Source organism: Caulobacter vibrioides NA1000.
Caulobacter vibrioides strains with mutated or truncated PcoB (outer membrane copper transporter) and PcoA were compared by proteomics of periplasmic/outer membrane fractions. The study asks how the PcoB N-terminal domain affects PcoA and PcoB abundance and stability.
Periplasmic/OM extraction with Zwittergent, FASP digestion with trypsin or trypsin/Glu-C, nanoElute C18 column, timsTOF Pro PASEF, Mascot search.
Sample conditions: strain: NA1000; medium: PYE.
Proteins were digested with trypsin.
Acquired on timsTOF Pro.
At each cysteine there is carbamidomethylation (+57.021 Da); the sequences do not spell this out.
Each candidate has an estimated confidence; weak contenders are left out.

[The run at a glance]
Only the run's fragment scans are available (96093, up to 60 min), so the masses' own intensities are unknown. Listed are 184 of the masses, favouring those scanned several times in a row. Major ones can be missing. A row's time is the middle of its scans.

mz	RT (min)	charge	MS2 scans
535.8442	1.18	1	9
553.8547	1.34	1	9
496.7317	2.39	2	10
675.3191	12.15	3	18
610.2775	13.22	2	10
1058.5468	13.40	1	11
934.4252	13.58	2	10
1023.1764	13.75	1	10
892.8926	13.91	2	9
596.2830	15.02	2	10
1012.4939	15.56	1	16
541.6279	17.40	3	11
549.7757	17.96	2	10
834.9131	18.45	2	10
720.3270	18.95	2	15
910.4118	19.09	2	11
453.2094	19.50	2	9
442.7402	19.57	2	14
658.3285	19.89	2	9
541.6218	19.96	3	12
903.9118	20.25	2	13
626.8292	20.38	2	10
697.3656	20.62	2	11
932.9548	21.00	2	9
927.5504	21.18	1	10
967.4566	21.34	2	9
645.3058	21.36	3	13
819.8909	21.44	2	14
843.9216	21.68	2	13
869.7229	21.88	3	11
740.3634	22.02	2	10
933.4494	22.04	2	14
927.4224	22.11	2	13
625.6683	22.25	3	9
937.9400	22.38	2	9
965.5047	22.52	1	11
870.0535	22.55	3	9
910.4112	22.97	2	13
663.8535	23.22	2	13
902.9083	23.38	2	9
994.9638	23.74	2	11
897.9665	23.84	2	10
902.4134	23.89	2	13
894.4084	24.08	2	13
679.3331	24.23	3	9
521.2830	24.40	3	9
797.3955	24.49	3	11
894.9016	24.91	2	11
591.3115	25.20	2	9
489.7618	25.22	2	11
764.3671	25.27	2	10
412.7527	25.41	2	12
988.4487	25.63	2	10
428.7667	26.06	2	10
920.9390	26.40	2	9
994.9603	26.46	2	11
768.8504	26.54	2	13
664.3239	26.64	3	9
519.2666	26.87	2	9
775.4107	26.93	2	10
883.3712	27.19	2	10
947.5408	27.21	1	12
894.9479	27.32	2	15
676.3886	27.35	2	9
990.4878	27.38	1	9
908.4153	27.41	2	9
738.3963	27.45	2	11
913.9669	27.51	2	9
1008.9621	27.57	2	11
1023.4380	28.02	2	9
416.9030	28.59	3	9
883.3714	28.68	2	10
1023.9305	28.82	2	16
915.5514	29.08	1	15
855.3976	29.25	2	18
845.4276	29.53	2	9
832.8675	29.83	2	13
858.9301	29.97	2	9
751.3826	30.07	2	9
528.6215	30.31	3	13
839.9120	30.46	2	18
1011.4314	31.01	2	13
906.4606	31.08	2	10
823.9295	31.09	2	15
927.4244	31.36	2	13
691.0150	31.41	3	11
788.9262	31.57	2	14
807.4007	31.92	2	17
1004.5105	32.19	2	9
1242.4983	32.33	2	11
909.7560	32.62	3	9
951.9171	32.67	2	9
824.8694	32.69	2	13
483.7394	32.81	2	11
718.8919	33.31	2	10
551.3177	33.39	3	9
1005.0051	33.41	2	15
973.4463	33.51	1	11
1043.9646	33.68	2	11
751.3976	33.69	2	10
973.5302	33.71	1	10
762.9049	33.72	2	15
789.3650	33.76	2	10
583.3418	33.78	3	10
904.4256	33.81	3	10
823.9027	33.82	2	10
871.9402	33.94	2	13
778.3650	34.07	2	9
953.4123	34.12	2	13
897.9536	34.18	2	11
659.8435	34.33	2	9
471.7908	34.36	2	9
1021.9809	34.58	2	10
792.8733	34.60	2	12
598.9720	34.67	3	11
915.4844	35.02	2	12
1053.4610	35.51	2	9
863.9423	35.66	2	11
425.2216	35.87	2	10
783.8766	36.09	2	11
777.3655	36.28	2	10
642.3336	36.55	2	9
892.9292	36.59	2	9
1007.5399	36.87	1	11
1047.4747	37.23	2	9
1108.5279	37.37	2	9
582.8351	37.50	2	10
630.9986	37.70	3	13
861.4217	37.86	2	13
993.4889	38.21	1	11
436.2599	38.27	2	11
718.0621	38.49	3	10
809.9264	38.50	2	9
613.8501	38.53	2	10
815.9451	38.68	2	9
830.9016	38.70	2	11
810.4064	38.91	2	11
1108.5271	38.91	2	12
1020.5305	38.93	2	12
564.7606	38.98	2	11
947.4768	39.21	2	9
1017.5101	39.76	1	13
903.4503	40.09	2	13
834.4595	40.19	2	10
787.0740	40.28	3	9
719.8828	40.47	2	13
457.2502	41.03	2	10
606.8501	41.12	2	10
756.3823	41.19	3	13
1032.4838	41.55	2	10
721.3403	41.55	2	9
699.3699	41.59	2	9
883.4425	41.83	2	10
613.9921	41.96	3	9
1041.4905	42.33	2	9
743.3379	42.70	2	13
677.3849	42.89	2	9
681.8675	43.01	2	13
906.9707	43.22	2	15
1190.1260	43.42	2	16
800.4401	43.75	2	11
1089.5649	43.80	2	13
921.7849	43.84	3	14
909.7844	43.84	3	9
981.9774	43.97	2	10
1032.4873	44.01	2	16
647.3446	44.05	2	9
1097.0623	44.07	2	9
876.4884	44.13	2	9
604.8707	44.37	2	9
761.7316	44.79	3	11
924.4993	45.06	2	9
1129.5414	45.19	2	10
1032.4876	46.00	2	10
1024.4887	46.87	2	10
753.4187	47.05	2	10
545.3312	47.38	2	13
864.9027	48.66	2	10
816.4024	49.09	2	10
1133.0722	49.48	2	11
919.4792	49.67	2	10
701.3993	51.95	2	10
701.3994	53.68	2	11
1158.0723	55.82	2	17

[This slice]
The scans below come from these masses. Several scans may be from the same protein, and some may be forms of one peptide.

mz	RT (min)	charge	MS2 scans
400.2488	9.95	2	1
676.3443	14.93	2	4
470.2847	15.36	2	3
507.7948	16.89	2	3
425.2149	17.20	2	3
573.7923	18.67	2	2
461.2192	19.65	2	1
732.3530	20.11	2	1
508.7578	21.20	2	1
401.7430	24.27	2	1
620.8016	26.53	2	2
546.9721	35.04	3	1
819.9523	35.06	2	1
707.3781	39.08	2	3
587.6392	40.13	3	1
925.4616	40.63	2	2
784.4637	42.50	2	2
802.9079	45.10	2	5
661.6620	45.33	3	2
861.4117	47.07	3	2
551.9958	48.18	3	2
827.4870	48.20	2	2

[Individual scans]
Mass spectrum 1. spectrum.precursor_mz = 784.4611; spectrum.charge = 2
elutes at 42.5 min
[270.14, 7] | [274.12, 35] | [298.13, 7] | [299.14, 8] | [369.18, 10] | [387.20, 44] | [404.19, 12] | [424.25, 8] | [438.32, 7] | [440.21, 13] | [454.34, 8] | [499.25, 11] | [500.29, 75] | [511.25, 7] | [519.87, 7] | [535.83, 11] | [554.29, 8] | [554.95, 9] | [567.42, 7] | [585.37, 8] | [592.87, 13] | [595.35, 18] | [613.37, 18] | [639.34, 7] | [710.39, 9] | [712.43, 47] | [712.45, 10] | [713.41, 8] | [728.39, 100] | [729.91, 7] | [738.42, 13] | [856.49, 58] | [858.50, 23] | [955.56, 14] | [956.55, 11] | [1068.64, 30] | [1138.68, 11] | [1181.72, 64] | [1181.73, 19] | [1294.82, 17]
Sequence: SWLLLVKPEAAAAAK
Certainty: 90%
Runners-up: none close
From: Peptidase, M16 family (CCNA_02721, A0A0H3CCX1)
Marked peaks:
[270.14, 7] <unassigned> | [274.12, 35] <b2> | [298.13, 7] <unassigned> | [299.14, 8] <unassigned> | [369.18, 10] <internal-PEAA> | [387.20, 44] <b3> | [404.19, 12] <unassigned> | [424.25, 8] <unassigned> | [438.32, 7] <unassigned> | [440.21, 13] <unassigned> | [454.34, 8] <internal-LLVK> | [499.25, 11] <unassigned> | [500.29, 75] <b4> | [511.25, 7] <internal-PEAAAA> | [519.87, 7] <unassigned> | [535.83, 11] <unassigned> | [554.29, 8] <unassigned> | [554.95, 9] <unassigned> | [567.42, 7] <unassigned> | [585.37, 8] <a5> | [592.87, 13] <unassigned> | [595.35, 18] <b5-H2O> | [613.37, 18] <b5> | [639.34, 7] <unassigned> | [710.39, 9] <y8-H2O> | [712.43, 47] <b6> | [712.45, 10] <unassigned> | [713.41, 8] <unassigned> | [728.39, 100] <y8> | [729.91, 7] <unassigned> | [738.42, 13] <unassigned> | [856.49, 58] <y9> | [858.50, 23] <unassigned> | [955.56, 14] <y10> | [956.55, 11] <unassigned> | [1068.64, 30] <y11> | [1138.68, 11] <unassigned> | [1181.72, 64] <y12> | [1181.73, 19] <unassigned> | [1294.82, 17] <y13>

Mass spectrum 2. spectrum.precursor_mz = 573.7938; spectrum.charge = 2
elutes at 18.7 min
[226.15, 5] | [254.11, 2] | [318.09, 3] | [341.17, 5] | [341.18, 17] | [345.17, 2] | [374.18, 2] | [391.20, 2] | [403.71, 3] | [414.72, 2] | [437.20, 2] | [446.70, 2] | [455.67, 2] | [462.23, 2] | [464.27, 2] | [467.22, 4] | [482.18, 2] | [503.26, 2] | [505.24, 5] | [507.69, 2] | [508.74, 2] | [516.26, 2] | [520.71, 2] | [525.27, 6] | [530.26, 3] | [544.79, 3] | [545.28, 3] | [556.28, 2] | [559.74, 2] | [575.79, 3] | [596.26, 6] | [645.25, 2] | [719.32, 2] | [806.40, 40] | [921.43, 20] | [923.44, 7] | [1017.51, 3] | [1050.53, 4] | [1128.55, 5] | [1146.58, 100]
Sequence: PKDPLEYER
Certainty: 99%
Runners-up: none close
From: Homoserine kinase (thrB, B8H4W6)
Marked peaks:
[226.15, 5] <b2> | [254.11, 2] <unassigned> | [318.09, 3] <unassigned> | [341.17, 5] <unassigned> | [341.18, 17] <b3> | [345.17, 2] <unassigned> | [374.18, 2] <unassigned> | [391.20, 2] <unassigned> | [403.71, 3] <y6 2+> | [414.72, 2] <unassigned> | [437.20, 2] <unassigned> | [446.70, 2] <unassigned> | [455.67, 2] <unassigned> | [462.23, 2] <unassigned> | [464.27, 2] <unassigned> | [467.22, 4] <y3> | [482.18, 2] <unassigned> | [503.26, 2] <unassigned> | [505.24, 5] <unassigned> | [507.69, 2] <unassigned> | [508.74, 2] <unassigned> | [516.26, 2] <y8-H2O 2+> | [520.71, 2] <unassigned> | [525.27, 6] <y8 2+> | [530.26, 3] <unassigned> | [544.79, 3] <unassigned> | [545.28, 3] <unassigned> | [556.28, 2] <unassigned> | [559.74, 2] <unassigned> | [575.79, 3] <unassigned> | [596.26, 6] <y4> | [645.25, 2] <unassigned> | [719.32, 2] <unassigned> | [806.40, 40] <y6> | [921.43, 20] <y7> | [923.44, 7] <unassigned> | [1017.51, 3] <unassigned> | [1050.53, 4] <unassigned> | [1128.55, 5] <unassigned> | [1146.58, 100] <p>

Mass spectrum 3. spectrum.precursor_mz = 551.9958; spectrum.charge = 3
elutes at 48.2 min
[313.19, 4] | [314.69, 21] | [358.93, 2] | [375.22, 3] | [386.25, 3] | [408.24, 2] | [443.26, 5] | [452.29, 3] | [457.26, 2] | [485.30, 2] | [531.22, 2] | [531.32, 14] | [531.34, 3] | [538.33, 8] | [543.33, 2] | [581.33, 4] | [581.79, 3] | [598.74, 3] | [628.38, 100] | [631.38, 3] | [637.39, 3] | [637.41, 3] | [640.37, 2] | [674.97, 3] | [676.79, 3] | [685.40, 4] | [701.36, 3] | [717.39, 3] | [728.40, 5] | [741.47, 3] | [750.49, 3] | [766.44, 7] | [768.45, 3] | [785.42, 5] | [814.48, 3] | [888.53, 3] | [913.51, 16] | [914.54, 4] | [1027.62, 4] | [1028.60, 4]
Sequence: GKPAAIVEFLPGLSVR
Certainty: 90%
Runners-up: none close
From: Homoserine kinase (thrB, B8H4W6)
Marked peaks:
[313.19, 4] <unassigned> | [314.69, 21] <y6 2+> | [358.93, 2] <unassigned> | [375.22, 3] <unassigned> | [386.25, 3] <unassigned> | [408.24, 2] <unassigned> | [443.26, 5] <unassigned> | [452.29, 3] <internal-PAAIV> | [457.26, 2] <b9 2+> | [485.30, 2] <unassigned> | [531.22, 2] <unassigned> | [531.32, 14] <y5> | [531.34, 3] <unassigned> | [538.33, 8] <b6> | [543.33, 2] <unassigned> | [581.33, 4] <internal-PAAIVE> | [581.79, 3] <unassigned> | [598.74, 3] <unassigned> | [628.38, 100] <y6> | [631.38, 3] <unassigned> | [637.39, 3] <unassigned> | [637.41, 3] <b7> | [640.37, 2] <unassigned> | [674.97, 3] <unassigned> | [676.79, 3] <unassigned> | [685.40, 4] <unassigned> | [701.36, 3] <unassigned> | [717.39, 3] <unassigned> | [728.40, 5] <unassigned> | [741.47, 3] <y7> | [750.49, 3] <unassigned> | [766.44, 7] <b8> | [768.45, 3] <unassigned> | [785.42, 5] <unassigned> | [814.48, 3] <unassigned> | [888.53, 3] <y8> | [913.51, 16] <b9> | [914.54, 4] <unassigned> | [1027.62, 4] <unassigned> | [1028.60, 4] <unassigned>

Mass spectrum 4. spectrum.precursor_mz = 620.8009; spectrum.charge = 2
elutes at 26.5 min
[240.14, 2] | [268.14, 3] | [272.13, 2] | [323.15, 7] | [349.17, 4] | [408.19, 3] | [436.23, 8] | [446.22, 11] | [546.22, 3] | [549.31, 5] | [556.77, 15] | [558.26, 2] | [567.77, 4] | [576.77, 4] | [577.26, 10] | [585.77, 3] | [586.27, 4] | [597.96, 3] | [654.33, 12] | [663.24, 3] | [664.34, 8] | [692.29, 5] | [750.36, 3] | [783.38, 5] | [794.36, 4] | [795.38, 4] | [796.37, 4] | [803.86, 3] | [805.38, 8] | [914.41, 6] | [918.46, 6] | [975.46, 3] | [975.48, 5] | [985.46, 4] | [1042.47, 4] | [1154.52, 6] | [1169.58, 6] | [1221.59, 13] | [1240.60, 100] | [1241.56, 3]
Sequence: AGHGLLDMPSDK
Certainty: 99%
Runners-up: none close
From: Peptidase, M16 family (CCNA_02721, A0A0H3CCX1)
Marked peaks:
[240.14, 2] <unassigned> | [268.14, 3] <unassigned> | [272.13, 2] <unassigned> | [323.15, 7] <b4> | [349.17, 4] <y3> | [408.19, 3] <unassigned> | [436.23, 8] <b5> | [446.22, 11] <y4> | [546.22, 3] <unassigned> | [549.31, 5] <b6> | [556.77, 15] <y10 2+> | [558.26, 2] <unassigned> | [567.77, 4] <unassigned> | [576.77, 4] <y11-NH3 2+> | [577.26, 10] <y5> | [585.77, 3] <unassigned> | [586.27, 4] <unassigned> | [597.96, 3] <unassigned> | [654.33, 12] <unassigned> | [663.24, 3] <unassigned> | [664.34, 8] <b7> | [692.29, 5] <y6> | [750.36, 3] <unassigned> | [783.38, 5] <unassigned> | [794.36, 4] <unassigned> | [795.38, 4] <b8> | [796.37, 4] <unassigned> | [803.86, 3] <unassigned> | [805.38, 8] <y7> | [914.41, 6] <unassigned> | [918.46, 6] <y8> | [975.46, 3] <unassigned> | [975.48, 5] <y9> | [985.46, 4] <unassigned> | [1042.47, 4] <unassigned> | [1154.52, 6] <unassigned> | [1169.58, 6] <y11> | [1221.59, 13] <unassigned> | [1240.60, 100] <p> | [1241.56, 3] <unassigned>

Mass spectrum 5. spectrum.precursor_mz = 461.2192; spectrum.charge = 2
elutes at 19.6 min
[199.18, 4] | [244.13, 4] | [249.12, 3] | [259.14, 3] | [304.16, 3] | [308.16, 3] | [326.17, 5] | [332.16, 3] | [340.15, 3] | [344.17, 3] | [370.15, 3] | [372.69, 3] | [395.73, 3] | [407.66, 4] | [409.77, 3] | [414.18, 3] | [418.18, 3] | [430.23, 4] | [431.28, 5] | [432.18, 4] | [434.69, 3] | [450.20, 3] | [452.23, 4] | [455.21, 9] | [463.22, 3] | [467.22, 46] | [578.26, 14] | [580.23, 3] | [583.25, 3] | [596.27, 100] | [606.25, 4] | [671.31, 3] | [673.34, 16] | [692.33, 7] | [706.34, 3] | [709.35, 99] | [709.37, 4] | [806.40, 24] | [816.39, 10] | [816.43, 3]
Relative to scan 2, the neutral mass is about 225.15 Da lighter. Recurring here: that scan's y3, y4 and y6.
Sequence: DPLEYER
Certainty: 99%
Runners-up: none close
From: Homoserine kinase (thrB, B8H4W6)
Marked peaks:
[199.18, 4] <unassigned> | [244.13, 4] <unassigned> | [249.12, 3] <unassigned> | [259.14, 3] <unassigned> | [304.16, 3] <y2> | [308.16, 3] <b3-H2O> | [326.17, 5] <b3> | [332.16, 3] <unassigned> | [340.15, 3] <unassigned> | [344.17, 3] <unassigned> | [370.15, 3] <unassigned> | [372.69, 3] <unassigned> | [395.73, 3] <unassigned> | [407.66, 4] <unassigned> | [409.77, 3] <unassigned> | [414.18, 3] <unassigned> | [418.18, 3] <unassigned> | [430.23, 4] <unassigned> | [431.28, 5] <unassigned> | [432.18, 4] <unassigned> | [434.69, 3] <unassigned> | [450.20, 3] <unassigned> | [452.23, 4] <unassigned> | [455.21, 9] <b4> | [463.22, 3] <unassigned> | [467.22, 46] <y3> | [578.26, 14] <y4-H2O> | [580.23, 3] <unassigned> | [583.25, 3] <unassigned> | [596.27, 100] <y4> | [606.25, 4] <unassigned> | [671.31, 3] <unassigned> | [673.34, 16] <unassigned> | [692.33, 7] <y5-NH3> | [706.34, 3] <unassigned> | [709.35, 99] <y5> | [709.37, 4] <unassigned> | [806.40, 24] <y6> | [816.39, 10] <unassigned> | [816.43, 3] <unassigned>

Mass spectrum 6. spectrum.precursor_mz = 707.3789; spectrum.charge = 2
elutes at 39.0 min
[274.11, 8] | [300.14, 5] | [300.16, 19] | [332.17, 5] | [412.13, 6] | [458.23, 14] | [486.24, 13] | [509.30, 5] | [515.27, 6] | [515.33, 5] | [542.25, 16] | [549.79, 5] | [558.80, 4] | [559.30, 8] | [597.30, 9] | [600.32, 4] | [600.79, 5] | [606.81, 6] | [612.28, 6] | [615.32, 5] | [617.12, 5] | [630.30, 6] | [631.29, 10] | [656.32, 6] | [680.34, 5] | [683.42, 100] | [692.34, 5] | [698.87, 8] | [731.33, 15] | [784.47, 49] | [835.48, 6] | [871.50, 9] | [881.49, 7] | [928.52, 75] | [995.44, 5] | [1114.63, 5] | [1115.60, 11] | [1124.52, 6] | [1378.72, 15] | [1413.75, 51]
Sequence: LADWGSTPAGALVR
Certainty: 99%
Runners-up: none close
From: Homoserine kinase (thrB, B8H4W6)
Marked peaks:
[274.11, 8] <unassigned> | [300.14, 5] <unassigned> | [300.16, 19] <b3> | [332.17, 5] <unassigned> | [412.13, 6] <unassigned> | [458.23, 14] <unassigned> | [486.24, 13] <b4> | [509.30, 5] <unassigned> | [515.27, 6] <unassigned> | [515.33, 5] <y5> | [542.25, 16] <unassigned> | [549.79, 5] <unassigned> | [558.80, 4] <unassigned> | [559.30, 8] <unassigned> | [597.30, 9] <unassigned> | [600.32, 4] <unassigned> | [600.79, 5] <unassigned> | [606.81, 6] <y12-NH3 2+> | [612.28, 6] <b6-H2O> | [615.32, 5] <y12 2+> | [617.12, 5] <unassigned> | [630.30, 6] <b6> | [631.29, 10] <unassigned> | [656.32, 6] <unassigned> | [680.34, 5] <unassigned> | [683.42, 100] <y7> | [692.34, 5] <unassigned> | [698.87, 8] <p-NH3 2+> | [731.33, 15] <b7> | [784.47, 49] <y8> | [835.48, 6] <unassigned> | [871.50, 9] <y9> | [881.49, 7] <unassigned> | [928.52, 75] <y10> | [995.44, 5] <unassigned> | [1114.63, 5] <unassigned> | [1115.60, 11] <unassigned> | [1124.52, 6] <unassigned> | [1378.72, 15] <unassigned> | [1413.75, 51] <p>

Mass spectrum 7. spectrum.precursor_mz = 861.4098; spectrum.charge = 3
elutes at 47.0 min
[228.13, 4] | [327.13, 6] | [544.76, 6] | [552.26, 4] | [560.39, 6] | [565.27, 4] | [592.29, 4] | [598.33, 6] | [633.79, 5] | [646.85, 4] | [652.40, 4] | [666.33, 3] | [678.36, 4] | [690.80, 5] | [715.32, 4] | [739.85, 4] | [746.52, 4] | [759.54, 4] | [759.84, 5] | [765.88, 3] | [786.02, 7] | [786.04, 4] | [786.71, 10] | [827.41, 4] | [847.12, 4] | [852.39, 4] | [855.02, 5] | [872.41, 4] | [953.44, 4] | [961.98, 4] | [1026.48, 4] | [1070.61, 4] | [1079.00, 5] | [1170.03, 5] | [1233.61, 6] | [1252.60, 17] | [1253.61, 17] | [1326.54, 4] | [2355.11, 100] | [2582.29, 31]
Sequence: NLPTGTIHADYFPDNVFFQSNGK
Certainty: 60%
Runners-up: none close
From: Homoserine kinase (thrB, B8H4W6), if the peptide is right
Marked peaks:
[228.13, 4] <b2> | [327.13, 6] <unassigned> | [544.76, 6] <unassigned> | [552.26, 4] <unassigned> | [560.39, 6] <unassigned> | [565.27, 4] <unassigned> | [592.29, 4] <b11 2+> | [598.33, 6] <unassigned> | [633.79, 5] <unassigned> | [646.85, 4] <unassigned> | [652.40, 4] <unassigned> | [666.33, 3] <unassigned> | [678.36, 4] <unassigned> | [690.80, 5] <unassigned> | [715.32, 4] <unassigned> | [739.85, 4] <unassigned> | [746.52, 4] <unassigned> | [759.54, 4] <unassigned> | [759.84, 5] <unassigned> | [765.88, 3] <unassigned> | [786.02, 7] <unassigned> | [786.04, 4] <unassigned> | [786.71, 10] <unassigned> | [827.41, 4] <y7> | [847.12, 4] <unassigned> | [852.39, 4] <unassigned> | [855.02, 5] <unassigned> | [872.41, 4] <unassigned> | [953.44, 4] <unassigned> | [961.98, 4] <unassigned> | [1026.48, 4] <unassigned> | [1070.61, 4] <unassigned> | [1079.00, 5] <y19 2+> | [1170.03, 5] <unassigned> | [1233.61, 6] <unassigned> | [1252.60, 17] <y11> | [1253.61, 17] <y11 isotope> | [1326.54, 4] <unassigned> | [2355.11, 100] <y21> | [2582.29, 31] <unassigned>

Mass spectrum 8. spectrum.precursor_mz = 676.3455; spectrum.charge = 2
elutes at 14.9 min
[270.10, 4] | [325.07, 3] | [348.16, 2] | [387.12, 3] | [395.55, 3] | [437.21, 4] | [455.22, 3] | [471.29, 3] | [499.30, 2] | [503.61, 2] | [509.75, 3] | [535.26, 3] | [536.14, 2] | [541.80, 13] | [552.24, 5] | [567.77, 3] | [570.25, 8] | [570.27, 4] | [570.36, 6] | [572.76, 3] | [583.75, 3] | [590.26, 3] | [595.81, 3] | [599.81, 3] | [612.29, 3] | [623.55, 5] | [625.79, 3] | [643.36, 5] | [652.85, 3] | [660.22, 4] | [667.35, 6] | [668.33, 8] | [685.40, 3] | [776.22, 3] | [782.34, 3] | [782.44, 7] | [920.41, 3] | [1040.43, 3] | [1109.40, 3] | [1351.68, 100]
Sequence: GPN[+0.9840]GKDPDVGPVAK
Certainty: 80%
Runners-up: none close
From: Peptidase, M16 family (CCNA_02721, A0A0H3CCX1), if the peptide is right
Marked peaks:
[270.10, 4] <b3> | [325.07, 3] <unassigned> | [348.16, 2] <unassigned> | [387.12, 3] <unassigned> | [395.55, 3] <unassigned> | [437.21, 4] <b5-H2O> | [455.22, 3] <b5> | [471.29, 3] <y5> | [499.30, 2] <unassigned> | [503.61, 2] <unassigned> | [509.75, 3] <unassigned> | [535.26, 3] <unassigned> | [536.14, 2] <unassigned> | [541.80, 13] <y11 2+> | [552.24, 5] <b6-H2O> | [567.77, 3] <b12 2+> | [570.25, 8] <b6> | [570.27, 4] <unassigned> | [570.36, 6] <y6> | [572.76, 3] <unassigned> | [583.75, 3] <unassigned> | [590.26, 3] <unassigned> | [595.81, 3] <unassigned> | [599.81, 3] <unassigned> | [612.29, 3] <unassigned> | [623.55, 5] <unassigned> | [625.79, 3] <unassigned> | [643.36, 5] <unassigned> | [652.85, 3] <unassigned> | [660.22, 4] <unassigned> | [667.35, 6] <p-H2O 2+> | [668.33, 8] <unassigned> | [685.40, 3] <unassigned> | [776.22, 3] <unassigned> | [782.34, 3] <b8> | [782.44, 7] <y8> | [920.41, 3] <b10-H2O> | [1040.43, 3] <unassigned> | [1109.40, 3] <unassigned> | [1351.68, 100] <p>

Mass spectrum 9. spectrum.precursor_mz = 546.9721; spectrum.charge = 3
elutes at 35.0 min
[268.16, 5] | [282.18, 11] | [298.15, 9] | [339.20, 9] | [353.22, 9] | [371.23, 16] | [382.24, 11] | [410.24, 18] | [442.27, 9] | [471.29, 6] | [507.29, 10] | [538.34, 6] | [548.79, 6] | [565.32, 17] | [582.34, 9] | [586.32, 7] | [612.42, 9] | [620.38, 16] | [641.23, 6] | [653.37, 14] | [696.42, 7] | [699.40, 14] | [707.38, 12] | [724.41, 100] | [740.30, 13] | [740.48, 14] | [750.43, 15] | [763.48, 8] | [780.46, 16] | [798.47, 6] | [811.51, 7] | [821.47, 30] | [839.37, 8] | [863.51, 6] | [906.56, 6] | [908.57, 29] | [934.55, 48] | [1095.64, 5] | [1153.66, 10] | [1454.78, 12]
Compared with scan 6, the neutral mass is about 225.15 Da heavier. Moved by the same mass: that scan's y5 to 740.48 (y7 here), y7 to 908.57 (y9 here), y10 to 1153.66 (y12 here).
Sequence: LADWGSTPAGALVRPK
Certainty: 90%
Runners-up: none close
From: Homoserine kinase (thrB, B8H4W6)
Marked peaks:
[268.16, 5] <unassigned> | [282.18, 11] <unassigned> | [298.15, 9] <unassigned> | [339.20, 9] <unassigned> | [353.22, 9] <unassigned> | [371.23, 16] <unassigned> | [382.24, 11] <unassigned> | [410.24, 18] <unassigned> | [442.27, 9] <unassigned> | [471.29, 6] <unassigned> | [507.29, 10] <unassigned> | [538.34, 6] <unassigned> | [548.79, 6] <unassigned> | [565.32, 17] <unassigned> | [582.34, 9] <unassigned> | [586.32, 7] <unassigned> | [612.42, 9] <y5> | [620.38, 16] <unassigned> | [641.23, 6] <unassigned> | [653.37, 14] <unassigned> | [696.42, 7] <unassigned> | [699.40, 14] <unassigned> | [707.38, 12] <unassigned> | [724.41, 100] <unassigned> | [740.30, 13] <unassigned> | [740.48, 14] <y7> | [750.43, 15] <unassigned> | [763.48, 8] <unassigned> | [780.46, 16] <unassigned> | [798.47, 6] <unassigned> | [811.51, 7] <y8> | [821.47, 30] <unassigned> | [839.37, 8] <unassigned> | [863.51, 6] <unassigned> | [906.56, 6] <unassigned> | [908.57, 29] <y9> | [934.55, 48] <unassigned> | [1095.64, 5] <unassigned> | [1153.66, 10] <y12> | [1454.78, 12] <y14>
Likely interfering peptide: AMGHEDVVVLDGGLPK, charge 3, m/z 546.28; its peaks: y5 471.29, y6 586.32, b6 641.23, y7 699.40, b7 740.30, y8 798.47, b8 839.37

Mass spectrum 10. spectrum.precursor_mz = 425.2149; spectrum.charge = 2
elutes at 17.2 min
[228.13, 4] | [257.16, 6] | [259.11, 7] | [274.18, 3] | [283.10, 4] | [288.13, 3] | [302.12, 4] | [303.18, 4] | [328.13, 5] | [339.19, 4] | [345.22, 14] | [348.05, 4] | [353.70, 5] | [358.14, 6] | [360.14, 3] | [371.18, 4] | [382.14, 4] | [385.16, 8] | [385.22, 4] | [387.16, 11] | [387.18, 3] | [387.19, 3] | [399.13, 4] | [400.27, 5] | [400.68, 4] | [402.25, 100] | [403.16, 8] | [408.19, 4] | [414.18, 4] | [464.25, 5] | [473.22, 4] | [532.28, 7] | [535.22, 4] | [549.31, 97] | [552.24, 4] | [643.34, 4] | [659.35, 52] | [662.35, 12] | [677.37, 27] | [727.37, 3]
Sequence: GDQFGAVR
Certainty: 99%
Runners-up: none close
From: Peptidase, M16 family (CCNA_02721, A0A0H3CCX1)
Marked peaks:
[228.13, 4] <internal-GAV> | [257.16, 6] <y2-NH3> | [259.11, 7] <unassigned> | [274.18, 3] <y2> | [283.10, 4] <b3-H2O> | [288.13, 3] <unassigned> | [302.12, 4] <unassigned> | [303.18, 4] <unassigned> | [328.13, 5] <unassigned> | [339.19, 4] <y6 2+> | [345.22, 14] <y3> | [348.05, 4] <unassigned> | [353.70, 5] <unassigned> | [358.14, 6] <unassigned> | [360.14, 3] <unassigned> | [371.18, 4] <unassigned> | [382.14, 4] <unassigned> | [385.16, 8] <unassigned> | [385.22, 4] <y4-NH3> | [387.16, 11] <unassigned> | [387.18, 3] <unassigned> | [387.19, 3] <unassigned> | [399.13, 4] <unassigned> | [400.27, 5] <unassigned> | [400.68, 4] <unassigned> | [402.25, 100] <y4> | [403.16, 8] <unassigned> | [408.19, 4] <unassigned> | [414.18, 4] <unassigned> | [464.25, 5] <unassigned> | [473.22, 4] <unassigned> | [532.28, 7] <y5-NH3> | [535.22, 4] <unassigned> | [549.31, 97] <y5> | [552.24, 4] <unassigned> | [643.34, 4] <unassigned> | [659.35, 52] <unassigned> | [662.35, 12] <unassigned> | [677.37, 27] <y6> | [727.37, 3] <unassigned>

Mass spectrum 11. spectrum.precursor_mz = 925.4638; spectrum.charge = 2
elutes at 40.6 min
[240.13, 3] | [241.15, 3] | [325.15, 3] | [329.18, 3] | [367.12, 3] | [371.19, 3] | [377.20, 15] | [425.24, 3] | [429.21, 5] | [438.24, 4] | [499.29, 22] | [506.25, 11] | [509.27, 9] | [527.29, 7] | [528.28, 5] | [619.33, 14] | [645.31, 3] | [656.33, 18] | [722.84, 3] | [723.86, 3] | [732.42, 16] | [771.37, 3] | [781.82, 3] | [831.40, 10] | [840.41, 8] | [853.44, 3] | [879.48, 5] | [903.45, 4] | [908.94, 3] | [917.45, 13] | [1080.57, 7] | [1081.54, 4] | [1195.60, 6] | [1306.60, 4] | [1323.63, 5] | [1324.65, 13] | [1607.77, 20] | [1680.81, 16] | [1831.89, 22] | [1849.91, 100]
Sequence: GIAEGVENSNFLLETEK
Certainty: 99%
Runners-up: none close
From: Homoserine kinase (thrB, B8H4W6)
Marked peaks:
[240.13, 3] <unassigned> | [241.15, 3] <unassigned> | [325.15, 3] <unassigned> | [329.18, 3] <unassigned> | [367.12, 3] <unassigned> | [371.19, 3] <b4> | [377.20, 15] <y3> | [425.24, 3] <unassigned> | [429.21, 5] <unassigned> | [438.24, 4] <unassigned> | [499.29, 22] <a6> | [506.25, 11] <y4> | [509.27, 9] <b6-H2O> | [527.29, 7] <b6> | [528.28, 5] <unassigned> | [619.33, 14] <y5> | [645.31, 3] <unassigned> | [656.33, 18] <b7> | [722.84, 3] <unassigned> | [723.86, 3] <unassigned> | [732.42, 16] <y6> | [771.37, 3] <unassigned> | [781.82, 3] <unassigned> | [831.40, 10] <y15-H2O 2+> | [840.41, 8] <y15 2+> | [853.44, 3] <unassigned> | [879.48, 5] <y7> | [903.45, 4] <unassigned> | [908.94, 3] <unassigned> | [917.45, 13] <unassigned> | [1080.57, 7] <y9> | [1081.54, 4] <unassigned> | [1195.60, 6] <unassigned> | [1306.60, 4] <y11-NH3> | [1323.63, 5] <y11> | [1324.65, 13] <unassigned> | [1607.77, 20] <unassigned> | [1680.81, 16] <unassigned> | [1831.89, 22] <unassigned> | [1849.91, 100] <p>

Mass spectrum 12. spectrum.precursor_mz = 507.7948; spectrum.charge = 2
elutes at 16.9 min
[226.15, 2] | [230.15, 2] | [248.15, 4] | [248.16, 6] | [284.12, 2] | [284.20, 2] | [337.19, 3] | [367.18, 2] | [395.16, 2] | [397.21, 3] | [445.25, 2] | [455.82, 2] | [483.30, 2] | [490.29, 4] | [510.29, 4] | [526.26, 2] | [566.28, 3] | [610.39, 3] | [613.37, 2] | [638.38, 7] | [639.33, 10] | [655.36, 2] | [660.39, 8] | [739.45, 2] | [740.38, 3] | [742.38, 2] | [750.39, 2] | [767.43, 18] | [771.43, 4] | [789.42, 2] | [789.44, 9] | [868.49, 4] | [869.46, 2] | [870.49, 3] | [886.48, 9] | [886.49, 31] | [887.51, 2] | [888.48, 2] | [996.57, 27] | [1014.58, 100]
Sequence: KPEGLLETK
Certainty: 99%
Runners-up: none close
From: Peptidase, M16 family (CCNA_02721, A0A0H3CCX1)
Marked peaks:
[226.15, 2] <unassigned> | [230.15, 2] <y2-H2O> | [248.15, 4] <unassigned> | [248.16, 6] <y2> | [284.12, 2] <internal-PEG> | [284.20, 2] <internal-GLL> | [337.19, 3] <b3-H2O> | [367.18, 2] <unassigned> | [395.16, 2] <unassigned> | [397.21, 3] <internal-PEGL> | [445.25, 2] <unassigned> | [455.82, 2] <unassigned> | [483.30, 2] <unassigned> | [490.29, 4] <y4> | [510.29, 4] <unassigned> | [526.26, 2] <unassigned> | [566.28, 3] <unassigned> | [610.39, 3] <unassigned> | [613.37, 2] <unassigned> | [638.38, 7] <b6> | [639.33, 10] <internal-PEGLLE> | [655.36, 2] <unassigned> | [660.39, 8] <y6> | [739.45, 2] <unassigned> | [740.38, 3] <unassigned> | [742.38, 2] <unassigned> | [750.39, 2] <b7-NH3> | [767.43, 18] <b7> | [771.43, 4] <y7-H2O> | [789.42, 2] <unassigned> | [789.44, 9] <y7> | [868.49, 4] <b8> | [869.46, 2] <y8-NH3> | [870.49, 3] <unassigned> | [886.48, 9] <unassigned> | [886.49, 31] <y8> | [887.51, 2] <unassigned> | [888.48, 2] <unassigned> | [996.57, 27] <unassigned> | [1014.58, 100] <p>

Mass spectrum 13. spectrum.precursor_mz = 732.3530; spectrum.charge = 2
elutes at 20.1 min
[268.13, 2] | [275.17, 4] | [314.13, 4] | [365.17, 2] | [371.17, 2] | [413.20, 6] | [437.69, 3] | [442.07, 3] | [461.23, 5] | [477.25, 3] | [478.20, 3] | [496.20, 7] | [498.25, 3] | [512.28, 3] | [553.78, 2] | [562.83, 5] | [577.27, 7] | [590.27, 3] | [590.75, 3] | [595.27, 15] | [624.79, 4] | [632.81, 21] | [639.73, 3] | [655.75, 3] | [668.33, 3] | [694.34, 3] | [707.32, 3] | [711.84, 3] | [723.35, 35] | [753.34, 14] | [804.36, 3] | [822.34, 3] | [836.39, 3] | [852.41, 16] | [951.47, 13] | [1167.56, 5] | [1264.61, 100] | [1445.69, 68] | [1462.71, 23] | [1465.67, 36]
Sequence: QAPSEVVYEGEQK
Certainty: 99%
Runners-up: none close
From: Phosphate transport system permease protein (pstC, A0A0H3C383)
Marked peaks:
[268.13, 2] <unassigned> | [275.17, 4] <y2> | [314.13, 4] <internal-PSE> | [365.17, 2] <unassigned> | [371.17, 2] <unassigned> | [413.20, 6] <unassigned> | [437.69, 3] <unassigned> | [442.07, 3] <unassigned> | [461.23, 5] <y4> | [477.25, 3] <unassigned> | [478.20, 3] <unassigned> | [496.20, 7] <b5-NH3> | [498.25, 3] <unassigned> | [512.28, 3] <unassigned> | [553.78, 2] <unassigned> | [562.83, 5] <unassigned> | [577.27, 7] <unassigned> | [590.27, 3] <y5> | [590.75, 3] <unassigned> | [595.27, 15] <b6-NH3> | [624.79, 4] <unassigned> | [632.81, 21] <y11 2+> | [639.73, 3] <unassigned> | [655.75, 3] <unassigned> | [668.33, 3] <y12 2+> | [694.34, 3] <b7-NH3> | [707.32, 3] <unassigned> | [711.84, 3] <unassigned> | [723.35, 35] <p-H2O 2+> | [753.34, 14] <y6> | [804.36, 3] <unassigned> | [822.34, 3] <unassigned> | [836.39, 3] <unassigned> | [852.41, 16] <y7> | [951.47, 13] <y8> | [1167.56, 5] <y10> | [1264.61, 100] <y11> | [1445.69, 68] <unassigned> | [1462.71, 23] <unassigned> | [1465.67, 36] <unassigned>

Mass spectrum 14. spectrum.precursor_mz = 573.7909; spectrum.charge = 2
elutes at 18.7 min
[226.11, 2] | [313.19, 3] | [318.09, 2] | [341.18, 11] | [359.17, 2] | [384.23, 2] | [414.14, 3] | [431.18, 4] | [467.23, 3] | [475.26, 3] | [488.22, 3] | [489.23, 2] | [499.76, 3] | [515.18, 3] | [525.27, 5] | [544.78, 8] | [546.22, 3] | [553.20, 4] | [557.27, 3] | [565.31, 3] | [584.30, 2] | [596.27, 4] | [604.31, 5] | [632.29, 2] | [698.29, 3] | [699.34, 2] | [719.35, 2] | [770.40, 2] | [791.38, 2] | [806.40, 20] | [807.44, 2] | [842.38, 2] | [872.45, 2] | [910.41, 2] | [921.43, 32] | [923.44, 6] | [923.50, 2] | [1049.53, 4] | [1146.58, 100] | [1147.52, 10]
Same precursor as scan 2 and at about the same time. The peaks in common include scan 2's b3, y3, y4, y6, y7 and y8 2+.
Sequence: PKDPLEYER
Certainty: 99%
Runners-up: none close
From: Homoserine kinase (thrB, B8H4W6)
Marked peaks:
[226.11, 2] <unassigned> | [313.19, 3] <a3> | [318.09, 2] <unassigned> | [341.18, 11] <b3> | [359.17, 2] <unassigned> | [384.23, 2] <unassigned> | [414.14, 3] <unassigned> | [431.18, 4] <unassigned> | [467.23, 3] <y3> | [475.26, 3] <unassigned> | [488.22, 3] <unassigned> | [489.23, 2] <unassigned> | [499.76, 3] <unassigned> | [515.18, 3] <unassigned> | [525.27, 5] <y8 2+> | [544.78, 8] <unassigned> | [546.22, 3] <unassigned> | [553.20, 4] <unassigned> | [557.27, 3] <unassigned> | [565.31, 3] <unassigned> | [584.30, 2] <unassigned> | [596.27, 4] <y4> | [604.31, 5] <unassigned> | [632.29, 2] <internal-PLEYE> | [698.29, 3] <unassigned> | [699.34, 2] <unassigned> | [719.35, 2] <unassigned> | [770.40, 2] <unassigned> | [791.38, 2] <unassigned> | [806.40, 20] <y6> | [807.44, 2] <unassigned> | [842.38, 2] <unassigned> | [872.45, 2] <unassigned> | [910.41, 2] <unassigned> | [921.43, 32] <y7> | [923.44, 6] <unassigned> | [923.50, 2] <unassigned> | [1049.53, 4] <y8> | [1146.58, 100] <p> | [1147.52, 10] <unassigned>

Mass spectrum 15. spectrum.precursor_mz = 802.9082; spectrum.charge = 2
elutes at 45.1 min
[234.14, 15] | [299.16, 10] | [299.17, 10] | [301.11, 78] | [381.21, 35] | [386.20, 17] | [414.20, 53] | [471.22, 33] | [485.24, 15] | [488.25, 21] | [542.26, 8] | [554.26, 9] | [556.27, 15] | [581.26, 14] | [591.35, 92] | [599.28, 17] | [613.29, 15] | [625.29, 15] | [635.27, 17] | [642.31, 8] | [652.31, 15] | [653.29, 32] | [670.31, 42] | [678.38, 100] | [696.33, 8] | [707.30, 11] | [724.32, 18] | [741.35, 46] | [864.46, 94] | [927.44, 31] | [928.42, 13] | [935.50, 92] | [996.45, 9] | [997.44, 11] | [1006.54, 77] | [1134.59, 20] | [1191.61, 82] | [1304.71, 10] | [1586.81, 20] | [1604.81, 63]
Sequence: ANDLGQAAWSPLFSK
Certainty: 99%
Runners-up: none close
From: Homoserine kinase (thrB, B8H4W6)
Marked peaks:
[234.14, 15] <y2> | [299.16, 10] <unassigned> | [299.17, 10] <internal-LGQ> | [301.11, 78] <b3> | [381.21, 35] <y3> | [386.20, 17] <a4> | [414.20, 53] <b4> | [471.22, 33] <b5> | [485.24, 15] <unassigned> | [488.25, 21] <unassigned> | [542.26, 8] <unassigned> | [554.26, 9] <unassigned> | [556.27, 15] <unassigned> | [581.26, 14] <b6-H2O> | [591.35, 92] <y5> | [599.28, 17] <b6> | [613.29, 15] <unassigned> | [625.29, 15] <unassigned> | [635.27, 17] <unassigned> | [642.31, 8] <unassigned> | [652.31, 15] <b7-H2O> | [653.29, 32] <b7-NH3> | [670.31, 42] <b7> | [678.38, 100] <y6> | [696.33, 8] <unassigned> | [707.30, 11] <unassigned> | [724.32, 18] <b8-NH3> | [741.35, 46] <b8> | [864.46, 94] <y7> | [927.44, 31] <b9> | [928.42, 13] <unassigned> | [935.50, 92] <y8> | [996.45, 9] <b10-H2O> | [997.44, 11] <b10-NH3> | [1006.54, 77] <y9> | [1134.59, 20] <y10> | [1191.61, 82] <y11> | [1304.71, 10] <y12> | [1586.81, 20] <unassigned> | [1604.81, 63] <p>

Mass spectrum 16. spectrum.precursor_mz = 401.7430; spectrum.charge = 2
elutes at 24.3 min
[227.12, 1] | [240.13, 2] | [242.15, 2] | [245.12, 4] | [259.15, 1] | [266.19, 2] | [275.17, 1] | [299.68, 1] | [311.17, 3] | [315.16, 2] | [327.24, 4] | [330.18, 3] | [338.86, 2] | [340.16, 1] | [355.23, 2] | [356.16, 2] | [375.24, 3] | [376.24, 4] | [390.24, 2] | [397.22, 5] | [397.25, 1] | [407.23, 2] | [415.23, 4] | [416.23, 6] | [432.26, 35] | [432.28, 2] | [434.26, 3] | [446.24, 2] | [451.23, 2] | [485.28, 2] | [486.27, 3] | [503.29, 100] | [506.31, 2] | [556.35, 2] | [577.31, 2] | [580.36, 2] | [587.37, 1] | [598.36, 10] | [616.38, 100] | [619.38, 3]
Sequence: SVIAGLSR
Certainty: 99%
Runners-up: none close
From: Peptidase, M16 family (CCNA_02721, A0A0H3CCX1)
Marked peaks:
[227.12, 1] <unassigned> | [240.13, 2] <unassigned> | [242.15, 2] <internal-IAG> | [245.12, 4] <y2-NH3> | [259.15, 1] <unassigned> | [266.19, 2] <unassigned> | [275.17, 1] <unassigned> | [299.68, 1] <y6-H2O 2+> | [311.17, 3] <unassigned> | [315.16, 2] <unassigned> | [327.24, 4] <unassigned> | [330.18, 3] <unassigned> | [338.86, 2] <unassigned> | [340.16, 1] <unassigned> | [355.23, 2] <internal-IAGL> | [356.16, 2] <unassigned> | [375.24, 3] <y3> | [376.24, 4] <unassigned> | [390.24, 2] <unassigned> | [397.22, 5] <unassigned> | [397.25, 1] <unassigned> | [407.23, 2] <unassigned> | [415.23, 4] <y4-NH3> | [416.23, 6] <unassigned> | [432.26, 35] <y4> | [432.28, 2] <unassigned> | [434.26, 3] <unassigned> | [446.24, 2] <unassigned> | [451.23, 2] <unassigned> | [485.28, 2] <y5-H2O> | [486.27, 3] <y5-NH3> | [503.29, 100] <y5> | [506.31, 2] <unassigned> | [556.35, 2] <unassigned> | [577.31, 2] <unassigned> | [580.36, 2] <unassigned> | [587.37, 1] <unassigned> | [598.36, 10] <y6-H2O> | [616.38, 100] <y6> | [619.38, 3] <unassigned>

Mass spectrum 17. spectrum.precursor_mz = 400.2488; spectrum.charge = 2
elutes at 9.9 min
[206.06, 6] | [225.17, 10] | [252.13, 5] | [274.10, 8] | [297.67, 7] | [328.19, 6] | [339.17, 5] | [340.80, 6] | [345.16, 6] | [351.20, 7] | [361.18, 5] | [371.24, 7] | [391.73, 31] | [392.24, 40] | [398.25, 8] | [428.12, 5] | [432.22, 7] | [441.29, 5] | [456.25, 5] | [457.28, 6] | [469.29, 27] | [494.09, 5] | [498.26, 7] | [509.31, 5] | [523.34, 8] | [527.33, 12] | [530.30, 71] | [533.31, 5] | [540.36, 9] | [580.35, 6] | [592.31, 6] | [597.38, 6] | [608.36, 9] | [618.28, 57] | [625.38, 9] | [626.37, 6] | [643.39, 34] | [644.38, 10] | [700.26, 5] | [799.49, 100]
Sequence: RLQAVGR
Certainty: 95%
Runners-up: none close
From: Peptidase, M16 family (CCNA_02721, A0A0H3CCX1)
Marked peaks:
[206.06, 6] <unassigned> | [225.17, 10] <unassigned> | [252.13, 5] <unassigned> | [274.10, 8] <unassigned> | [297.67, 7] <unassigned> | [328.19, 6] <unassigned> | [339.17, 5] <unassigned> | [340.80, 6] <unassigned> | [345.16, 6] <unassigned> | [351.20, 7] <unassigned> | [361.18, 5] <unassigned> | [371.24, 7] <unassigned> | [391.73, 31] <p-NH3 2+> | [392.24, 40] <unassigned> | [398.25, 8] <b3> | [428.12, 5] <unassigned> | [432.22, 7] <unassigned> | [441.29, 5] <a4> | [456.25, 5] <unassigned> | [457.28, 6] <unassigned> | [469.29, 27] <b4> | [494.09, 5] <unassigned> | [498.26, 7] <unassigned> | [509.31, 5] <unassigned> | [523.34, 8] <unassigned> | [527.33, 12] <unassigned> | [530.30, 71] <y5> | [533.31, 5] <unassigned> | [540.36, 9] <unassigned> | [580.35, 6] <unassigned> | [592.31, 6] <unassigned> | [597.38, 6] <a6> | [608.36, 9] <b6-NH3> | [618.28, 57] <unassigned> | [625.38, 9] <b6> | [626.37, 6] <y6-NH3> | [643.39, 34] <y6> | [644.38, 10] <unassigned> | [700.26, 5] <unassigned> | [799.49, 100] <p>

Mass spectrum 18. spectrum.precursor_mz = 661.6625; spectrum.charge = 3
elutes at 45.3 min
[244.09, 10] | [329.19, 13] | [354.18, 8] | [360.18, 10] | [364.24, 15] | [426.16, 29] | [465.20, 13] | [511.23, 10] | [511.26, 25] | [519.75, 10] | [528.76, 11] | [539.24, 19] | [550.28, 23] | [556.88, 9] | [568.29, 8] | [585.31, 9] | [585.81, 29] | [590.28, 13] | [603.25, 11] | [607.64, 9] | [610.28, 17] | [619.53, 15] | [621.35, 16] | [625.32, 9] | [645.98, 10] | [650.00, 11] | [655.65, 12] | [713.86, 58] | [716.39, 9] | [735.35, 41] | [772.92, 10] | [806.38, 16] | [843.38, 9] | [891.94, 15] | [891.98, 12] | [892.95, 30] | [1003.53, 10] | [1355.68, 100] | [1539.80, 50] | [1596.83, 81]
Sequence: EAGEGLAWLHLAGEGYPGR
Certainty: 99%
Runners-up: none close
From: Homoserine kinase (thrB, B8H4W6)
Marked peaks:
[244.09, 10] <internal-GEG> | [329.19, 13] <y3> | [354.18, 8] <unassigned> | [360.18, 10] <unassigned> | [364.24, 15] <unassigned> | [426.16, 29] <b5-H2O> | [465.20, 13] <unassigned> | [511.23, 10] <unassigned> | [511.26, 25] <unassigned> | [519.75, 10] <y10-H2O 2+> | [528.76, 11] <y10 2+> | [539.24, 19] <b6-H2O> | [550.28, 23] <unassigned> | [556.88, 9] <unassigned> | [568.29, 8] <unassigned> | [585.31, 9] <y11 2+> | [585.81, 29] <unassigned> | [590.28, 13] <unassigned> | [603.25, 11] <unassigned> | [607.64, 9] <unassigned> | [610.28, 17] <b7-H2O> | [619.53, 15] <unassigned> | [621.35, 16] <unassigned> | [625.32, 9] <unassigned> | [645.98, 10] <unassigned> | [650.00, 11] <unassigned> | [655.65, 12] <p-H2O 3+> | [713.86, 58] <y13 2+> | [716.39, 9] <unassigned> | [735.35, 41] <y7> | [772.92, 10] <unassigned> | [806.38, 16] <y8> | [843.38, 9] <unassigned> | [891.94, 15] <y17 2+> | [891.98, 12] <unassigned> | [892.95, 30] <unassigned> | [1003.53, 10] <unassigned> | [1355.68, 100] <y12> | [1539.80, 50] <y14> | [1596.83, 81] <y15>

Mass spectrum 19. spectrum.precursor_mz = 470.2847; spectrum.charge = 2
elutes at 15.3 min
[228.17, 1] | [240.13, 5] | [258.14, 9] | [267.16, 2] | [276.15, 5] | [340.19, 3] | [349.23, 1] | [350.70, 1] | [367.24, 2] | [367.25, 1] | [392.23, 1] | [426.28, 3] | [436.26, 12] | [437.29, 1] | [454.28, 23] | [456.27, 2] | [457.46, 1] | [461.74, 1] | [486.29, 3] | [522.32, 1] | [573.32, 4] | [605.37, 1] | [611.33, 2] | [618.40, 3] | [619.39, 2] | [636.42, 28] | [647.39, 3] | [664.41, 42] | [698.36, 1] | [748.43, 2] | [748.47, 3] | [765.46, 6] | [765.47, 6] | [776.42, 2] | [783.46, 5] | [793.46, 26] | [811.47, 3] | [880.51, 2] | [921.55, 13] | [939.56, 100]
Sequence: RPLSPIEK
Certainty: 99%
Runners-up: none close
From: Homoserine kinase (thrB, B8H4W6)
Marked peaks:
[228.17, 1] <unassigned> | [240.13, 5] <unassigned> | [258.14, 9] <y2-H2O> | [267.16, 2] <b5-H2O 2+> | [276.15, 5] <y2> | [340.19, 3] <internal-PIE> | [349.23, 1] <b3-H2O> | [350.70, 1] <unassigned> | [367.24, 2] <b3> | [367.25, 1] <unassigned> | [392.23, 1] <y7 2+> | [426.28, 3] <a4> | [436.26, 12] <b4-H2O> | [437.29, 1] <unassigned> | [454.28, 23] <b4> | [456.27, 2] <unassigned> | [457.46, 1] <unassigned> | [461.74, 1] <unassigned> | [486.29, 3] <y4> | [522.32, 1] <unassigned> | [573.32, 4] <y5> | [605.37, 1] <unassigned> | [611.33, 2] <unassigned> | [618.40, 3] <unassigned> | [619.39, 2] <unassigned> | [636.42, 28] <a6> | [647.39, 3] <b6-NH3> | [664.41, 42] <b6> | [698.36, 1] <unassigned> | [748.43, 2] <unassigned> | [748.47, 3] <unassigned> | [765.46, 6] <a7> | [765.47, 6] <unassigned> | [776.42, 2] <unassigned> | [783.46, 5] <y7> | [793.46, 26] <b7> | [811.47, 3] <unassigned> | [880.51, 2] <unassigned> | [921.55, 13] <unassigned> | [939.56, 100] <p>

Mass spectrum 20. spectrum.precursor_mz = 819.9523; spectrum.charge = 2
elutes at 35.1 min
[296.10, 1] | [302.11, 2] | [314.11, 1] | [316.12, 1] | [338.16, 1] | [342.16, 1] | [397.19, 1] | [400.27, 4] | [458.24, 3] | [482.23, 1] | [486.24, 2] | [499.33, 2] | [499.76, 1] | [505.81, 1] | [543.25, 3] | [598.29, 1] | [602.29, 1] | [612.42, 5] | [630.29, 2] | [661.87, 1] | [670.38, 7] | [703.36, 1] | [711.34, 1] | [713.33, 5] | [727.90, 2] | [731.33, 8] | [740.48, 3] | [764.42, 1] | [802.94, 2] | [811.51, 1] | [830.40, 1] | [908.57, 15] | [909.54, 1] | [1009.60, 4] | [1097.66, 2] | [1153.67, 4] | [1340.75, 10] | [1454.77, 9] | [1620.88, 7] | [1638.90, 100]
Same neutral mass as scan 9, at another charge and at about the same time. The peaks in common include scan 9's y5, y7, y8, y9, y12 and y14.
Sequence: LADWGSTPAGALVRPK
Certainty: 99%
Runners-up: none close
From: Homoserine kinase (thrB, B8H4W6)
Marked peaks:
[296.10, 1] <unassigned> | [302.11, 2] <unassigned> | [314.11, 1] <unassigned> | [316.12, 1] <unassigned> | [338.16, 1] <unassigned> | [342.16, 1] <unassigned> | [397.19, 1] <unassigned> | [400.27, 4] <y3> | [458.24, 3] <unassigned> | [482.23, 1] <unassigned> | [486.24, 2] <b4> | [499.33, 2] <y4> | [499.76, 1] <unassigned> | [505.81, 1] <unassigned> | [543.25, 3] <b5> | [598.29, 1] <unassigned> | [602.29, 1] <a6> | [612.42, 5] <y5> | [630.29, 2] <b6> | [661.87, 1] <y13-NH3 2+> | [670.38, 7] <y13 2+> | [703.36, 1] <unassigned> | [711.34, 1] <unassigned> | [713.33, 5] <b7-H2O> | [727.90, 2] <y14 2+> | [731.33, 8] <b7> | [740.48, 3] <y7> | [764.42, 1] <unassigned> | [802.94, 2] <unassigned> | [811.51, 1] <y8> | [830.40, 1] <unassigned> | [908.57, 15] <y9> | [909.54, 1] <unassigned> | [1009.60, 4] <y10> | [1097.66, 2] <unassigned> | [1153.67, 4] <y12> | [1340.75, 10] <unassigned> | [1454.77, 9] <y14> | [1620.88, 7] <unassigned> | [1638.90, 100] <p>

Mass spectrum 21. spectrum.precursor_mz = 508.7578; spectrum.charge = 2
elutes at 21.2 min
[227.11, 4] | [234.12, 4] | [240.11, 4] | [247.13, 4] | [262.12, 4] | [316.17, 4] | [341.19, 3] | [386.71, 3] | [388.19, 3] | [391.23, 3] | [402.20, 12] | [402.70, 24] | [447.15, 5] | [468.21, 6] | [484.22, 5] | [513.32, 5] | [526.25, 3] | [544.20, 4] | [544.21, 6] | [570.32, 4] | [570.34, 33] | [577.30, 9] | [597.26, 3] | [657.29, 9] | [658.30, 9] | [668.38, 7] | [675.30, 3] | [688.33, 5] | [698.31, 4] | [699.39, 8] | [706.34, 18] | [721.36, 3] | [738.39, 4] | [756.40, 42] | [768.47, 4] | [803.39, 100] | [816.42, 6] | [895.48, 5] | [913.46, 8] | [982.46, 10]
Sequence: NVPEGEMIK
Certainty: 99%
Runners-up: none close
From: Peptidase, M16 family (CCNA_02721, A0A0H3CCX1)
Marked peaks:
[227.11, 4] <unassigned> | [234.12, 4] <unassigned> | [240.11, 4] <unassigned> | [247.13, 4] <unassigned> | [262.12, 4] <unassigned> | [316.17, 4] <unassigned> | [341.19, 3] <unassigned> | [386.71, 3] <unassigned> | [388.19, 3] <unassigned> | [391.23, 3] <y3> | [402.20, 12] <y7 2+> | [402.70, 24] <unassigned> | [447.15, 5] <unassigned> | [468.21, 6] <unassigned> | [484.22, 5] <unassigned> | [513.32, 5] <unassigned> | [526.25, 3] <unassigned> | [544.20, 4] <unassigned> | [544.21, 6] <internal-PEGEM> | [570.32, 4] <unassigned> | [570.34, 33] <unassigned> | [577.30, 9] <y5> | [597.26, 3] <unassigned> | [657.29, 9] <internal-PEGEMI> | [658.30, 9] <unassigned> | [668.38, 7] <unassigned> | [675.30, 3] <unassigned> | [688.33, 5] <y6-H2O> | [698.31, 4] <unassigned> | [699.39, 8] <unassigned> | [706.34, 18] <y6> | [721.36, 3] <unassigned> | [738.39, 4] <unassigned> | [756.40, 42] <unassigned> | [768.47, 4] <unassigned> | [803.39, 100] <y7> | [816.42, 6] <unassigned> | [895.48, 5] <unassigned> | [913.46, 8] <unassigned> | [982.46, 10] <unassigned>

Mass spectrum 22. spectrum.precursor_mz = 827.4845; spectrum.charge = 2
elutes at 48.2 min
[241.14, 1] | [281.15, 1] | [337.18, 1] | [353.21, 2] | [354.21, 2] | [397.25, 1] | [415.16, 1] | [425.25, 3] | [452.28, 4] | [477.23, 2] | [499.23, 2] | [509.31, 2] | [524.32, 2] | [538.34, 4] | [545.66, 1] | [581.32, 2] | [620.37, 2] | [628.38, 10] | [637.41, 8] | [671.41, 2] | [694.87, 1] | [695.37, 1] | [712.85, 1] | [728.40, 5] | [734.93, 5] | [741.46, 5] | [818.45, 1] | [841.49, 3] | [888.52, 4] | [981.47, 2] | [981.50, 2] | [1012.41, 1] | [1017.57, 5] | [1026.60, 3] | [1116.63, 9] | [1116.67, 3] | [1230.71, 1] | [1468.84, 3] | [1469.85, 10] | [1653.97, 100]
Same neutral mass as scan 3, in a different charge state and at about the same time. Recurring here: scan 3's b6, b7, y6, y7 and y8.
Sequence: GKPAAIVEFLPGLSVR
Certainty: 99%
Runners-up: none close
From: Homoserine kinase (thrB, B8H4W6)
Marked peaks:
[241.14, 1] <unassigned> | [281.15, 1] <unassigned> | [337.18, 1] <b4-NH3> | [353.21, 2] <unassigned> | [354.21, 2] <b4> | [397.25, 1] <a5> | [415.16, 1] <unassigned> | [425.25, 3] <b5> | [452.28, 4] <internal-PAAIV> | [477.23, 2] <unassigned> | [499.23, 2] <unassigned> | [509.31, 2] <unassigned> | [524.32, 2] <unassigned> | [538.34, 4] <b6> | [545.66, 1] <unassigned> | [581.32, 2] <unassigned> | [620.37, 2] <b7-NH3> | [628.38, 10] <y6> | [637.41, 8] <b7> | [671.41, 2] <unassigned> | [694.87, 1] <unassigned> | [695.37, 1] <unassigned> | [712.85, 1] <unassigned> | [728.40, 5] <unassigned> | [734.93, 5] <y14 2+> | [741.46, 5] <y7> | [818.45, 1] <unassigned> | [841.49, 3] <unassigned> | [888.52, 4] <y8> | [981.47, 2] <unassigned> | [981.50, 2] <unassigned> | [1012.41, 1] <unassigned> | [1017.57, 5] <y9> | [1026.60, 3] <b10> | [1116.63, 9] <y10> | [1116.67, 3] <unassigned> | [1230.71, 1] <unassigned> | [1468.84, 3] <y14> | [1469.85, 10] <unassigned> | [1653.97, 100] <p>

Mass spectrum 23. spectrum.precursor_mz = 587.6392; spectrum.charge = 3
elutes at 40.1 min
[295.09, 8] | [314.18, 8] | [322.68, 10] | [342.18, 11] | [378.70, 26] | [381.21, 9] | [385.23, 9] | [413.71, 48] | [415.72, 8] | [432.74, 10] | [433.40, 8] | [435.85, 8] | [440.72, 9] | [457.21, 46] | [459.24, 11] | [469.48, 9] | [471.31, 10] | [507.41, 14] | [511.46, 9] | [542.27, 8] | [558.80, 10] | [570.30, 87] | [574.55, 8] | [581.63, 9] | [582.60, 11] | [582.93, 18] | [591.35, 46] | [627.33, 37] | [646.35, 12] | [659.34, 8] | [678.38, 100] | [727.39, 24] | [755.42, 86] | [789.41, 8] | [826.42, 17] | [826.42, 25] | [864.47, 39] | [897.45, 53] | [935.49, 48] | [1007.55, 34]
Relative to scan 15, this peptide measures about 156.09 Da heavier. Shared peaks include that scan's y3, y5, y6, y7 and y8. Moved by the same mass: that scan's b3 to 457.21 (b4 here), b4 to 570.30 (b5 here), b7 to 826.42 (b8 here), b8 to 897.45 (b9 here).
Sequence: RANDLGQAAWSPLFSK
Certainty: 99%
Runners-up: none close
From: Homoserine kinase (thrB, B8H4W6)
Marked peaks:
[295.09, 8] <unassigned> | [314.18, 8] <unassigned> | [322.68, 10] <unassigned> | [342.18, 11] <b3> | [378.70, 26] <unassigned> | [381.21, 9] <y3> | [385.23, 9] <unassigned> | [413.71, 48] <b8 2+> | [415.72, 8] <unassigned> | [432.74, 10] <y7 2+> | [433.40, 8] <unassigned> | [435.85, 8] <unassigned> | [440.72, 9] <b9-NH3 2+> | [457.21, 46] <b4> | [459.24, 11] <y8-H2O 2+> | [469.48, 9] <unassigned> | [471.31, 10] <unassigned> | [507.41, 14] <unassigned> | [511.46, 9] <unassigned> | [542.27, 8] <b10 2+> | [558.80, 10] <y10-H2O 2+> | [570.30, 87] <b5> | [574.55, 8] <unassigned> | [581.63, 9] <p-H2O 3+> | [582.60, 11] <unassigned> | [582.93, 18] <unassigned> | [591.35, 46] <y5> | [627.33, 37] <b6> | [646.35, 12] <unassigned> | [659.34, 8] <unassigned> | [678.38, 100] <y6> | [727.39, 24] <unassigned> | [755.42, 86] <unassigned> | [789.41, 8] <unassigned> | [826.42, 17] <b8> | [826.42, 25] <unassigned> | [864.47, 39] <y7> | [897.45, 53] <b9> | [935.49, 48] <y8> | [1007.55, 34] <unassigned>

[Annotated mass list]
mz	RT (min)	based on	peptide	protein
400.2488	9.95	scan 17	RLQAVGR	Peptidase, M16 family (A0A0H3CCX1)
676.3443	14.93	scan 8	GPN[+0.9840]GKDPDVGPVAK (uncertain)	Peptidase, M16 family (A0A0H3CCX1), if the peptide is right
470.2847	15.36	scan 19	RPLSPIEK	thrB
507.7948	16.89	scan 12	KPEGLLETK	Peptidase, M16 family (A0A0H3CCX1)
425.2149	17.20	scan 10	GDQFGAVR	Peptidase, M16 family (A0A0H3CCX1)
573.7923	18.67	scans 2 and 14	PKDPLEYER	thrB
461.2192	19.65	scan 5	DPLEYER	thrB
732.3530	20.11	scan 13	QAPSEVVYEGEQK	pstC
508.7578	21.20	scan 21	NVPEGEMIK	Peptidase, M16 family (A0A0H3CCX1)
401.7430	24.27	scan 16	SVIAGLSR	Peptidase, M16 family (A0A0H3CCX1)
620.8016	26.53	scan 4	AGHGLLDMPSDK	Peptidase, M16 family (A0A0H3CCX1)
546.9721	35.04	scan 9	LADWGSTPAGALVRPK	thrB
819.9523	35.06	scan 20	LADWGSTPAGALVRPK	thrB
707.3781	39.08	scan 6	LADWGSTPAGALVR	thrB
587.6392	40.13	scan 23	RANDLGQAAWSPLFSK	thrB
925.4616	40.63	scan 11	GIAEGVENSNFLLETEK	thrB
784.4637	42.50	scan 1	SWLLLVKPEAAAAAK	Peptidase, M16 family (A0A0H3CCX1)
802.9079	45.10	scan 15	ANDLGQAAWSPLFSK	thrB
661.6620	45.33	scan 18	EAGEGLAWLHLAGEGYPGR	thrB
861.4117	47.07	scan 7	NLPTGTIHADYFPDNVFFQSNGK (uncertain)	thrB, if the peptide is right
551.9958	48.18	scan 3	GKPAAIVEFLPGLSVR	thrB
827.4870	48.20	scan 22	GKPAAIVEFLPGLSVR	thrB

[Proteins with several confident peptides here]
- Scans 1, 4, 10, 12, 16, 17 and 21: 7 peptides of Peptidase, M16 family (CCNA_02721, A0A0H3CCX1). These scans cover residues 132-140, 330-338, 357-363, 377-384, 587-598, 936-943 and 962-976 of its 976 residues. Scan 8 may belong here too.
- Scans 2, 3, 5, 6, 9, 11, 14, 15, 18, 19, 20, 22 and 23: 10 peptides of Homoserine kinase (thrB, B8H4W6). These scans cover residues 29-45, 96-111, 120-154, 256-263 and 282-304 of its 317 residues. Scan 7 may belong here too.